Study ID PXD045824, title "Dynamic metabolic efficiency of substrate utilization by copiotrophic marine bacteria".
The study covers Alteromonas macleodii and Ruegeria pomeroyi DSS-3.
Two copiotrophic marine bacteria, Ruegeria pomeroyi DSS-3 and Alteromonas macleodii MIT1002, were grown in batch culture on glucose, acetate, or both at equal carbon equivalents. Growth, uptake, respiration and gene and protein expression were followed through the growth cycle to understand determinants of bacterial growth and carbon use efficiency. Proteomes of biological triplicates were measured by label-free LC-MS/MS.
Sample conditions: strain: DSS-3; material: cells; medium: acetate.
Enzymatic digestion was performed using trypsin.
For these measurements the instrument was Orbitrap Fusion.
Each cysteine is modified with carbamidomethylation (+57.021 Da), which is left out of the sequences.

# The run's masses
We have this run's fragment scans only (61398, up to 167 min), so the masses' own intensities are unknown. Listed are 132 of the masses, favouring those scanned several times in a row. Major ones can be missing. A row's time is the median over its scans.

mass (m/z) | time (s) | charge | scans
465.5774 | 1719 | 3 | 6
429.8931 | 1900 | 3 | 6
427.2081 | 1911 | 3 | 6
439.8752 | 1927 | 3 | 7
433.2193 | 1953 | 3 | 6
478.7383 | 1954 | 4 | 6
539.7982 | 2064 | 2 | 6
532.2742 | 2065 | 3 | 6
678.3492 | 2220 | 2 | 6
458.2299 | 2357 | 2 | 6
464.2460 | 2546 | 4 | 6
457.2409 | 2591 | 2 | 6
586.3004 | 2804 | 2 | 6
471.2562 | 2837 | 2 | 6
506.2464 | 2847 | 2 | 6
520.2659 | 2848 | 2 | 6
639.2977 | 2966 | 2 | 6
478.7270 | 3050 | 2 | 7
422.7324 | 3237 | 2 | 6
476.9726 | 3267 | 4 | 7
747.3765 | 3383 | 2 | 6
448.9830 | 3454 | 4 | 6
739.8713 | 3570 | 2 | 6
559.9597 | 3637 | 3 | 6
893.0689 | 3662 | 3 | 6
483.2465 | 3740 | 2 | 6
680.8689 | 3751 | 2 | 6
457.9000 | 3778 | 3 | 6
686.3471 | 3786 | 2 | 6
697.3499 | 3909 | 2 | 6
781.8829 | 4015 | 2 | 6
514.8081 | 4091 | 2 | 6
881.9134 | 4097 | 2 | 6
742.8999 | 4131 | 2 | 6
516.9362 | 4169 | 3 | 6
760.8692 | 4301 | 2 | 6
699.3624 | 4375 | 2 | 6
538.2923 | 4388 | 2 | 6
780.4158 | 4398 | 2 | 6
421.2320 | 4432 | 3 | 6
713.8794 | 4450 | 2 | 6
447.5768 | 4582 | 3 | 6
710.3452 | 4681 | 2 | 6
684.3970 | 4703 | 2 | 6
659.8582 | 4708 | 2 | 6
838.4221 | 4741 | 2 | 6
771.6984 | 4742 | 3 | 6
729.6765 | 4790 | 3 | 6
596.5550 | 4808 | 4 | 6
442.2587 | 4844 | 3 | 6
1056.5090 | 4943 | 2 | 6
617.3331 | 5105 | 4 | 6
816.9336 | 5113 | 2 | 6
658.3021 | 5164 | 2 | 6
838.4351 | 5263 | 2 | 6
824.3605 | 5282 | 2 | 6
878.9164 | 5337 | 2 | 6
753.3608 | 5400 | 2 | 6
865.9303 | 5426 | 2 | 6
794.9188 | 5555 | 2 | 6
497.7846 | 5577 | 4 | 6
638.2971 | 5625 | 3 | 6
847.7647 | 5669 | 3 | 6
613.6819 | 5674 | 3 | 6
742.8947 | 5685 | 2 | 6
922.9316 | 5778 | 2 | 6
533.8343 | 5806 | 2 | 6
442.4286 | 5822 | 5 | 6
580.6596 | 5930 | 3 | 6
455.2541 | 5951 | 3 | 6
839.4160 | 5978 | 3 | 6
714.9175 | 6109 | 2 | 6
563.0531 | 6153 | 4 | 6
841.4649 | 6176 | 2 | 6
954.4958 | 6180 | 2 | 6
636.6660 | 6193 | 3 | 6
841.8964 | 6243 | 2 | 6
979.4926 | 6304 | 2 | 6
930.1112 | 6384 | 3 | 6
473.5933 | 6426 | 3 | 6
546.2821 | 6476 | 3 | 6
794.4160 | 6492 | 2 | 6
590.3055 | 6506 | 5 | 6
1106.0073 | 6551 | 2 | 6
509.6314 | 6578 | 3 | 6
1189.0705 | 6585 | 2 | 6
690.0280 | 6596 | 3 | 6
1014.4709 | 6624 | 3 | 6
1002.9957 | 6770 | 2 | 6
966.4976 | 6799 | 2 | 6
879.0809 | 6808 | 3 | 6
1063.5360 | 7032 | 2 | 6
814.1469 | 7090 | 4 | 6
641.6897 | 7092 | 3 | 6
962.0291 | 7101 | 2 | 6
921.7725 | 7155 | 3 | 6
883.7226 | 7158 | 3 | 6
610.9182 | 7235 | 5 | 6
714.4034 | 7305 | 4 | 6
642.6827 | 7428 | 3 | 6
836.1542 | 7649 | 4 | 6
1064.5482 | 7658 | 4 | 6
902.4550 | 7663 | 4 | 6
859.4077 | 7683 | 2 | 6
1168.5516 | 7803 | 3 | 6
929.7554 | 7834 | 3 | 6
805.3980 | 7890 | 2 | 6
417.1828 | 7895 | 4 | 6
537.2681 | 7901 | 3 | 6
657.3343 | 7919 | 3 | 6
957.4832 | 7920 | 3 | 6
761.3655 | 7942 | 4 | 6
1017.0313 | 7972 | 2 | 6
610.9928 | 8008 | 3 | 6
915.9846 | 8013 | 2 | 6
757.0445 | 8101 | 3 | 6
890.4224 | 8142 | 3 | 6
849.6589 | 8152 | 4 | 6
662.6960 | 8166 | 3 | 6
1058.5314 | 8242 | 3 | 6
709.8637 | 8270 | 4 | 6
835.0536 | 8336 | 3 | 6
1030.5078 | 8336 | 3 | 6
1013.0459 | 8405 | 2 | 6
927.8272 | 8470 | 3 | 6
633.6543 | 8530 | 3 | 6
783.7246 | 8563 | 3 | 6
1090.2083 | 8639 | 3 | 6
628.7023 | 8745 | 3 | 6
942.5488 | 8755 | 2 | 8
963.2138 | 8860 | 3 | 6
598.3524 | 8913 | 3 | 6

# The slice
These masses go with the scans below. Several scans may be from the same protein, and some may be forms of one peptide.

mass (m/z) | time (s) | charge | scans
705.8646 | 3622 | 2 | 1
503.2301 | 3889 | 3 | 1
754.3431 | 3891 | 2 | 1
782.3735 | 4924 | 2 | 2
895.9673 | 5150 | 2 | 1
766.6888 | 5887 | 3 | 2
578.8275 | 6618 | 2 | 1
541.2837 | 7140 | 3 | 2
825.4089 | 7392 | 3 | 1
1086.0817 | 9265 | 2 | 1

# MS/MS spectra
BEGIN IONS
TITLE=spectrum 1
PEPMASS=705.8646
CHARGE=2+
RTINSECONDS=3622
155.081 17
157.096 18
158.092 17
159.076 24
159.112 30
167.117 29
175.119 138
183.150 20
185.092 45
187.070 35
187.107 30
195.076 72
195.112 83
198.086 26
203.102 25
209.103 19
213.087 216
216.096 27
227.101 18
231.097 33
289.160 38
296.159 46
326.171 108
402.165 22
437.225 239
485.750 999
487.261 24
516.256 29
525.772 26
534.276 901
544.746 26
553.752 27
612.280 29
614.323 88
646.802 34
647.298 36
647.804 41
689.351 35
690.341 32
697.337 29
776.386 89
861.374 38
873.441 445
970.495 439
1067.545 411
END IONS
Marked peaks: 175.119 [y1] | 689.351 [y6] | 776.386 [y7] | 873.441 [y8] | 437.225 [y8^2+] | 970.495 [y9] | 485.750 [y9^2+] | 1067.545 [y10] | 534.276 [y10^2+] | 231.097 [b2] | 158.092 [y1-17] | 213.087 [b2-18] | 326.171 [b3-18] | 203.102 [a2] | 157.096 [internal PS-28] | 167.117 [internal PP-28] | 185.092 [internal PS] | 195.112 [internal PP]
Best match: ETLPPPSSENLAR
Assignment confidence: near certain
Source protein: Aminoglycoside phosphotransferase domain-containing protein (SPO3870, Q5LLQ2)

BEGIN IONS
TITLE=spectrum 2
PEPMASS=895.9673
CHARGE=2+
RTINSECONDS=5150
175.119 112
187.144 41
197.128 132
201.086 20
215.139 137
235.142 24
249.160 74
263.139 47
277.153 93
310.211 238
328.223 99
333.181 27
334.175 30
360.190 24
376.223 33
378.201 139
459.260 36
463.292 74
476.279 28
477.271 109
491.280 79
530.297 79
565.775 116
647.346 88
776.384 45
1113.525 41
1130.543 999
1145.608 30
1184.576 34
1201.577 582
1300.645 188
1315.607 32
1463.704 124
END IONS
Marked peaks: 175.119 [y1] | 476.279 [y4] | 647.346 [y6] | 776.384 [y7] | 1130.543 [y10] | 565.775 [y10^2+] | 1201.577 [y11] | 1300.645 [y12] | 1463.704 [y13] | 215.139 [b2] | 328.223 [b3] | 491.280 [b4] | 459.260 [y4-17] | 1113.525 [y10-17] | 197.128 [b2-18] | 310.211 [b3-18] | 1184.576 [b11-17] | 187.144 [a2] | 463.292 [a4] | 235.142 [internal YV-28] | 249.160 [internal LY-28] | 263.139 [internal YV] | 277.153 [internal LY] | 334.175 [internal YVA] | 360.190 [internal TLY-18] | 376.223 [internal LYV] | 378.201 [internal TLY] | 477.271 [internal TLYV]
Best match: ITLYVAPQEEGNSTLR
Assignment confidence: near certain
Source protein: Sigma factor regulator PrtR, putative (SPO3126, Q5LNS7)

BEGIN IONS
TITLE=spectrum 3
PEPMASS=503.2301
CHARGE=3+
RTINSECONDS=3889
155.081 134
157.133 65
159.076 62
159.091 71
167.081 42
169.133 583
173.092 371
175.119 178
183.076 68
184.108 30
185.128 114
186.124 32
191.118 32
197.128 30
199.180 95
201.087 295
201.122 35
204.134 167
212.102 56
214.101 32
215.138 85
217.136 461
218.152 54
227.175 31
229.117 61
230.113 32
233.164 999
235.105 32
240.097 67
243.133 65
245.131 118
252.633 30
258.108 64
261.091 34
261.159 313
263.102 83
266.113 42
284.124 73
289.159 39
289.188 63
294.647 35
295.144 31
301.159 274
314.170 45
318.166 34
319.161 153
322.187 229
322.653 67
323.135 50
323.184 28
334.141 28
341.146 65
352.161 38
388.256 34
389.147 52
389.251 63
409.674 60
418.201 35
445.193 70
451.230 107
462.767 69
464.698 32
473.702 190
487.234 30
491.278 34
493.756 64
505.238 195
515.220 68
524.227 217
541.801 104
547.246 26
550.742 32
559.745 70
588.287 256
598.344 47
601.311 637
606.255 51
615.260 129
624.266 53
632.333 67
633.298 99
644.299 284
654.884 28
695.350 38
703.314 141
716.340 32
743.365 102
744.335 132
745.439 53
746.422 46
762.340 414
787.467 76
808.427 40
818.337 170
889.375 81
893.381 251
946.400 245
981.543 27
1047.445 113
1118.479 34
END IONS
Marked peaks: 175.119 [y1] | 322.187 [y2] | 451.230 [y3] | 588.287 [y4] | 294.647 [y4^2+] | 703.314 [y5] | 352.161 [y5^2+] | 818.337 [y6] | 409.674 [y6^2+] | 889.375 [y7] | 445.193 [y7^2+] | 946.400 [y8] | 473.702 [y8^2+] | 1047.445 [y9] | 524.227 [y9^2+] | 1118.479 [y10] | 559.745 [y10^2+] | 624.266 [y11^2+] | 261.159 [b2] | 464.698 [y8-18^2+] | 515.220 [y9-18^2+] | 550.742 [y10-18^2+] | 615.260 [y11-18^2+] | 233.164 [a2] | 212.102 [internal ATG-18] | 230.113 [internal ATG]
Best match: FIEATGADDHEFR
Assignment confidence: near certain
Source protein: Aminoglycoside phosphotransferase domain-containing protein (SPO3870, Q5LLQ2)
Likely interfering peptide: AELITGHSQALVAAK, charge 3, m/z 503.62; its peaks: 201.087 [b2] | 289.188 [y3] | 314.170 [b3] | 388.256 [y4] | 787.467 [y8] | 981.543 [y10]

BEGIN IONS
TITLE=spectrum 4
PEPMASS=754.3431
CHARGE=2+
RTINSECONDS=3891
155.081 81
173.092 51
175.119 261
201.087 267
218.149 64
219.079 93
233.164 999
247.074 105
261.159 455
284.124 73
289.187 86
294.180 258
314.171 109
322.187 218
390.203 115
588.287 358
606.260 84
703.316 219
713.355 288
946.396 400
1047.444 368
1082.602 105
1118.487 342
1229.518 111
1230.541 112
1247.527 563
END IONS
The same neutral mass as scan 3, in a different charge state and at about the same time. Recurring here: that scan's b2, y1, y2, y4, y5, y8, y9 and y10.
Marked peaks: 175.119 [y1] | 322.187 [y2] | 588.287 [y4] | 703.316 [y5] | 946.396 [y8] | 1047.444 [y9] | 1118.487 [y10] | 1247.527 [y11] | 261.159 [b2] | 390.203 [b3] | 1229.518 [y11-18] | 233.164 [a2] | 155.081 [internal AT-18] | 173.092 [internal AT] | 201.087 [internal EA] | 314.171 [internal IEA]
Best match: FIEATGADDHEFR
Assignment confidence: near certain
Source protein: Aminoglycoside phosphotransferase domain-containing protein (SPO3870, Q5LLQ2)

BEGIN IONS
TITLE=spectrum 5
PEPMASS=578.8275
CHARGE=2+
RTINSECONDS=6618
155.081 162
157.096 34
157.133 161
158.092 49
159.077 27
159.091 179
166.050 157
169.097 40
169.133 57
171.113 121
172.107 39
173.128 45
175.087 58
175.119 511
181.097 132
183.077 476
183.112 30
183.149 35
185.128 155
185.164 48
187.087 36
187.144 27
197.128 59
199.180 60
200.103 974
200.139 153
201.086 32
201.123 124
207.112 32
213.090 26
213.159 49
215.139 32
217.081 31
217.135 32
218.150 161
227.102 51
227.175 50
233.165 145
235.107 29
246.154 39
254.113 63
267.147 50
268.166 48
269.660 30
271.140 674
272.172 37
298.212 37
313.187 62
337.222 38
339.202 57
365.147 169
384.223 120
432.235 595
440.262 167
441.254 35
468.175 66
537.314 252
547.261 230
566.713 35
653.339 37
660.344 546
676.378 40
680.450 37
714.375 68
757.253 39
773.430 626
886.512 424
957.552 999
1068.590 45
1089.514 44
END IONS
Marked peaks: 175.119 [y1] | 246.154 [y2] | 432.235 [y3] | 547.261 [y4] | 660.344 [y5] | 773.430 [y6] | 886.512 [y7] | 957.552 [y8] | 200.103 [b2] | 271.140 [b3] | 384.223 [b4] | 158.092 [y1-17] | 1068.590 [y9-17] | 183.077 [b2-17] | 254.113 [b3-17] | 172.107 [a2] | 157.133 [internal AL-28] | 185.128 [internal AL] | 199.180 [internal LL-28] | 227.175 [internal LL] | 298.212 [internal ALL] | 313.187 [internal QAL] | 159.091 [W immonium]
Best match: AQALLLDWAR
Assignment confidence: near certain
Source protein: Sigma factor regulator PrtR, putative (SPO3126, Q5LNS7)

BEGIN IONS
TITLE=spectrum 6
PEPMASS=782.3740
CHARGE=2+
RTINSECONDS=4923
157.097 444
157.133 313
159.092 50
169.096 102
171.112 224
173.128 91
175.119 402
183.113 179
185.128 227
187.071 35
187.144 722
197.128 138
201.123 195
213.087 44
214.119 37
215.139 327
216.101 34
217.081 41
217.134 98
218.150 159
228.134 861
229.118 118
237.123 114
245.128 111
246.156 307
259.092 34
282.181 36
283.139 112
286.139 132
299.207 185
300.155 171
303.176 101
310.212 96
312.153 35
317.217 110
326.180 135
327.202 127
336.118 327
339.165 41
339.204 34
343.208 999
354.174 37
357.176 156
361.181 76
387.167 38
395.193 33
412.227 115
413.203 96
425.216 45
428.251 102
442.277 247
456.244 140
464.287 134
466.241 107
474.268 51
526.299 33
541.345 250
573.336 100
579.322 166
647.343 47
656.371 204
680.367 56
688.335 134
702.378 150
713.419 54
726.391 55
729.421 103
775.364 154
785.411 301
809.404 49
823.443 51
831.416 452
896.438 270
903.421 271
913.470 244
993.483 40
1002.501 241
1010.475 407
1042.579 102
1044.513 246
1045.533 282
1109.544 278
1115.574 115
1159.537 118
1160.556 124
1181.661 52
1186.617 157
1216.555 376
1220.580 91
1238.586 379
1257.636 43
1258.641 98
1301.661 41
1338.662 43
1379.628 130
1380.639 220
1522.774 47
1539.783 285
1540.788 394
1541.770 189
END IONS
Marked peaks: 175.119 [y1] | 246.156 [y2] | 343.208 [y3] | 442.277 [y4] | 541.345 [y5] | 656.371 [y6] | 785.411 [y7] | 913.470 [y8] | 1044.513 [y9] | 1159.537 [y10] | 1216.555 [y11] | 1379.628 [y12] | 185.128 [b2] | 326.180 [y3-17] | 896.438 [y8-17] | 157.133 [a2] | 336.118 [internal YGD]
Best match: ALYGDMQEDVVPAR
Assignment confidence: near certain
Source protein: Sigma factor regulator PrtR, putative (SPO3126, Q5LNS7)

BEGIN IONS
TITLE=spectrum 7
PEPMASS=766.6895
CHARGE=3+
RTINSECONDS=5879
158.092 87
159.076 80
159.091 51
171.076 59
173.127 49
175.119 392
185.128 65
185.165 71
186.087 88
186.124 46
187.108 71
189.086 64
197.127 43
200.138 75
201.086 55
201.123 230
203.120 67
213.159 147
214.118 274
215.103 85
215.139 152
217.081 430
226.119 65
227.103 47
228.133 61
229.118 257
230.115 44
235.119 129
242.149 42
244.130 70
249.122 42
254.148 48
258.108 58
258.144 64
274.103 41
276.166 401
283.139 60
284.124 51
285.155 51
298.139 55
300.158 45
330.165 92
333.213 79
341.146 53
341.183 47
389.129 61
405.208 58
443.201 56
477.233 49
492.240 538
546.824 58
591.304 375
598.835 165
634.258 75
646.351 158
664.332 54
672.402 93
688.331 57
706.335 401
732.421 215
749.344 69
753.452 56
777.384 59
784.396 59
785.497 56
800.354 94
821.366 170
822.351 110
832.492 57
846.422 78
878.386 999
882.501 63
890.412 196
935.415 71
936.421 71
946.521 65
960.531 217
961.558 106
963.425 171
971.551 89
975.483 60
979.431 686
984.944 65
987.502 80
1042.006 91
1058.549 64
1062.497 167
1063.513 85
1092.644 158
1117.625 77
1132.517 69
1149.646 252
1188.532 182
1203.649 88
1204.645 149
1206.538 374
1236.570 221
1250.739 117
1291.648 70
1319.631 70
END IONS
Marked peaks: 175.119 [y1] | 276.166 [y2] | 405.208 [y3] | 492.240 [y4] | 591.304 [y5] | 706.335 [y6] | 821.366 [y7] | 878.386 [y8] | 979.431 [y9] | 1236.570 [y12] | 984.944 [y18^2+] | 217.081 [b2] | 330.165 [b3] | 800.354 [b7] | 963.425 [b8] | 1062.497 [b9] | 1206.538 [b11] | 1319.631 [b12] | 158.092 [y1-17] | 688.331 [y6-18] | 1132.517 [y11-17] | 1188.532 [b11-18] | 189.086 [a2] | 159.076 [internal TG] | 185.128 [internal IA] | 187.108 [internal VS] | 197.127 [internal IT-18] | 201.123 [internal DI-28] | 215.103 [internal DV] | 215.139 [internal IT] | 226.119 [internal VSG-18] | 229.118 [internal DI] | 244.130 [internal VSG] | 258.144 [internal SGI] | 274.103 [internal TGD] | 389.129 [internal TGDD]
Best match: TDIAFDHYVSGITGDDVSETR
Assignment confidence: near certain
Source protein: Aminoglycoside phosphotransferase domain-containing protein (SPO3870, Q5LLQ2)

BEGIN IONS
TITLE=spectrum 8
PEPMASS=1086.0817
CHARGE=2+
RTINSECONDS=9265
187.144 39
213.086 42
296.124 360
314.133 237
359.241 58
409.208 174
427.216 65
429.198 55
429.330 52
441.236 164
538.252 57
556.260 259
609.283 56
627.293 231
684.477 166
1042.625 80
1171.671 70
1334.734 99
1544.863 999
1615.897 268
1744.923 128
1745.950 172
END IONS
Marked peaks: 359.241 [y3] | 684.477 [y6] | 1042.625 [y10] | 1171.671 [y11] | 1334.734 [y12] | 1544.863 [y14] | 1615.897 [y15] | 1744.923 [y16] | 213.086 [b2] | 314.133 [b3] | 427.216 [b4] | 556.260 [b5] | 627.293 [b6] | 296.124 [b3-18] | 409.208 [b4-18] | 538.252 [b5-18] | 609.283 [b6-18] | 441.236 [internal PTLE]
Best match: DPTLEAPLYEAATDLLVALR
Assignment confidence: near certain
Source protein: Aminoglycoside phosphotransferase domain-containing protein (SPO3870, Q5LLQ2)

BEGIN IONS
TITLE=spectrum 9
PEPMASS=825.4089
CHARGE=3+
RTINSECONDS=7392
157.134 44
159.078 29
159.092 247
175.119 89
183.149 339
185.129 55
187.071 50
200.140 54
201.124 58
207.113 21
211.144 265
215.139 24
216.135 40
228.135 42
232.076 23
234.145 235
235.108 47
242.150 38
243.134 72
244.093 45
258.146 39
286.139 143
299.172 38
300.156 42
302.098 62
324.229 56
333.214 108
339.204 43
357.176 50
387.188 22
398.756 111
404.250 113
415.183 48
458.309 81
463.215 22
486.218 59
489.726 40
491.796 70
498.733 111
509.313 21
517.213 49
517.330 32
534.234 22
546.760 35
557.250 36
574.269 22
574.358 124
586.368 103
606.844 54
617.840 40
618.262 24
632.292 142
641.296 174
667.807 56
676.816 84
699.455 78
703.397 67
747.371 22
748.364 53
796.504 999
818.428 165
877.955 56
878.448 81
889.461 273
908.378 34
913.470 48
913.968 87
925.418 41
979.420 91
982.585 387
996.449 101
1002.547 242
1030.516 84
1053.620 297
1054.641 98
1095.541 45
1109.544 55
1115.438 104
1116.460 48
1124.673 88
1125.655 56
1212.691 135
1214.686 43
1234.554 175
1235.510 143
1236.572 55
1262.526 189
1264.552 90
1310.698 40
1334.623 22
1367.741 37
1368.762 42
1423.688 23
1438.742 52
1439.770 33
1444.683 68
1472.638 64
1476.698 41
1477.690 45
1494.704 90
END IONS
Marked peaks: none
Best match: no peptide assigned
Part of the spectrum fits: QVEGHTICALGDAAAWPIQGLIR, charge 3, m/z 826.10; its peaks: 175.119 [y1] | 228.135 [b2] | 357.176 [b3] | 458.309 [y4] | 586.368 [y5] | 699.455 [y6] | 796.504 [y7] | 925.418 [b8] | 982.585 [y8] | 1053.620 [y9] | 1109.544 [b10] | 1367.741 [y13] | 1494.704 [b15]

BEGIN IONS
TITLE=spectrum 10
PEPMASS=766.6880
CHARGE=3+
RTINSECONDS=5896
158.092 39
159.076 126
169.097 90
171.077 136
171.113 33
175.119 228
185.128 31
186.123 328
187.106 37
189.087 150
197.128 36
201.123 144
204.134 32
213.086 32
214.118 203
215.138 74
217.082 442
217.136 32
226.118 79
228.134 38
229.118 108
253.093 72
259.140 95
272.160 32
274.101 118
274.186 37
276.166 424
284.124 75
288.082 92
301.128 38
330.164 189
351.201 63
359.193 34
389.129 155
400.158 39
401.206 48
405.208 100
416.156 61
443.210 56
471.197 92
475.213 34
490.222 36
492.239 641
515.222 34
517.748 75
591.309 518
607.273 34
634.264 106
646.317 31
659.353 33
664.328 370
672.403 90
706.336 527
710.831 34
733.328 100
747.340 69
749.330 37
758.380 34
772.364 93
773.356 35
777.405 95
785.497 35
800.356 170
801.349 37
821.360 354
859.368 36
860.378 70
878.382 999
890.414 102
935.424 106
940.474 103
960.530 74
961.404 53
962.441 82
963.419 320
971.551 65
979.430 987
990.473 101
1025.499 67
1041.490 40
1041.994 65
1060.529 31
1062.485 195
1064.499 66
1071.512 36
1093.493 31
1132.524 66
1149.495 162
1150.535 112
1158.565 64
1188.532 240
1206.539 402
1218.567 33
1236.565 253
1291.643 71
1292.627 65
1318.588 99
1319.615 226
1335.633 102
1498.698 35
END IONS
Same precursor as scan 7 and at about the same time. The peaks in common include that scan's y3, y4, y5, y6, y7, y8, y9 and y12.
Marked peaks: 175.119 [y1] | 276.166 [y2] | 405.208 [y3] | 492.239 [y4] | 591.309 [y5] | 706.336 [y6] | 821.360 [y7] | 878.382 [y8] | 979.430 [y9] | 490.222 [y9^2+] | 1236.565 [y12] | 1335.633 [y13] | 1498.698 [y14] | 1041.490 [y19^2+] | 217.082 [b2] | 330.164 [b3] | 401.206 [b4] | 800.356 [b7] | 963.419 [b8] | 1062.485 [b9] | 1206.539 [b11] | 1319.615 [b12] | 158.092 [y1-17] | 259.140 [y2-17] | 475.213 [y4-17] | 860.378 [y8-18] | 1218.567 [y12-18] | 1188.532 [b11-18] | 189.087 [a2] | 772.364 [a7] | 935.424 [a8] | 159.076 [internal TG] | 169.097 [internal VS-18] | 171.113 [internal GI] | 185.128 [internal IA] | 187.106 [internal VS] | 197.128 [internal IT-18] | 201.123 [internal DI-28] | 215.138 [internal IT] | 229.118 [internal DI] | 253.093 [internal DH] | 272.160 [internal GIT] | 274.101 [internal TGD] | 288.082 [internal GDD] | 301.128 [internal HY] | 359.193 [internal SGIT] | 389.129 [internal TGDD] | 400.158 [internal FDH] | 416.156 [internal DHY] | 471.197 [internal AFDH] | 515.222 [internal DHYV] | 1041.994 [y19^2+ M+1]
Best match: TDIAFDHYVSGITGDDVSETR
Assignment confidence: near certain
Source protein: Aminoglycoside phosphotransferase domain-containing protein (SPO3870, Q5LLQ2)

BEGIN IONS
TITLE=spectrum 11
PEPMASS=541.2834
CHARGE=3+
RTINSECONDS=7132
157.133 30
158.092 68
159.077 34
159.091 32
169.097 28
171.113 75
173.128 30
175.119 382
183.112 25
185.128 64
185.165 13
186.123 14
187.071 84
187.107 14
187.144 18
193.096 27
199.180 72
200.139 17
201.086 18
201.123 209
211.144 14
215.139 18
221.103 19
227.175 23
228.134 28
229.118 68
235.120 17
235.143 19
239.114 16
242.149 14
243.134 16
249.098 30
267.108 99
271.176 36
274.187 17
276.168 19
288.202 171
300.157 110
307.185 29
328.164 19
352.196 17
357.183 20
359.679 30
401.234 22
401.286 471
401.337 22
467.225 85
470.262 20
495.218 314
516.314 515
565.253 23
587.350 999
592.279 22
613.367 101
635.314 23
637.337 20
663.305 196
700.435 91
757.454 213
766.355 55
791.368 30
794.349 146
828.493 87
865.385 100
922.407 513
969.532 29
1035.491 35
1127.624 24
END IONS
Marked peaks: 175.119 [y1] | 288.202 [y2] | 401.286 [y3] | 516.314 [y4] | 587.350 [y5] | 700.435 [y6] | 757.454 [y7] | 828.493 [y8] | 1127.624 [y11] | 229.118 [b2] | 495.218 [b4] | 663.305 [b6] | 794.349 [b7] | 865.385 [b8] | 922.407 [b9] | 1035.491 [b10] | 158.092 [y1-17] | 271.176 [y2-17] | 201.123 [a2] | 467.225 [a4] | 635.314 [a6] | 766.355 [a7] | 157.133 [internal IA-28] | 159.077 [internal AD-28] | 169.097 [internal PA] | 171.113 [internal GI] | 185.128 [internal IA] | 187.071 [internal AD] | 199.180 [internal LL-28] | 215.139 [internal LE-28] | 227.175 [internal LL] | 235.120 [internal HP] | 239.114 [internal EH-28] | 242.149 [internal AGI] | 243.134 [internal LE] | 249.098 [internal EH-18] | 267.108 [internal EH] | 300.157 [internal IAD]
Best match: DLEHPAMAGIADLLR
Assignment confidence: near certain
Source protein: Aminoglycoside phosphotransferase domain-containing protein (SPO3870, Q5LLQ2)

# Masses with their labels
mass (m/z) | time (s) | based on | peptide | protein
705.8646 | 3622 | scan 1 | ETLPPPSSENLAR | Aminoglycoside phosphotransferase domain-containing protein (Q5LLQ2)
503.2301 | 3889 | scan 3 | FIEATGADDHEFR | Aminoglycoside phosphotransferase domain-containing protein (Q5LLQ2)
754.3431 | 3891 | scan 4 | FIEATGADDHEFR | Aminoglycoside phosphotransferase domain-containing protein (Q5LLQ2)
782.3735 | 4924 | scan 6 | ALYGDMQEDVVPAR | Sigma factor regulator PrtR, putative (Q5LNS7)
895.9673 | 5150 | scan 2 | ITLYVAPQEEGNSTLR | Sigma factor regulator PrtR, putative (Q5LNS7)
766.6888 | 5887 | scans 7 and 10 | TDIAFDHYVSGITGDDVSETR | Aminoglycoside phosphotransferase domain-containing protein (Q5LLQ2)
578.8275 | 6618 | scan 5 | AQALLLDWAR | Sigma factor regulator PrtR, putative (Q5LNS7)
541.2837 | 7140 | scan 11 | DLEHPAMAGIADLLR | Aminoglycoside phosphotransferase domain-containing protein (Q5LLQ2)
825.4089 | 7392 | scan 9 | no label | -
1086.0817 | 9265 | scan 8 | DPTLEAPLYEAATDLLVALR | Aminoglycoside phosphotransferase domain-containing protein (Q5LLQ2)

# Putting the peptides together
- Scans 1, 3, 4, 7, 8, 10 and 11: 5 peptides of Aminoglycoside phosphotransferase domain-containing protein (SPO3870, Q5LLQ2). These scans cover residues 115-134, 154-174, 257-269 and 313-340 of its 344 residues.
- Scans 2, 5 and 6: 3 peptides of Sigma factor regulator PrtR, putative (SPO3126, Q5LNS7). These scans cover residues 37-46, 53-66 and 191-206 of its 248 residues.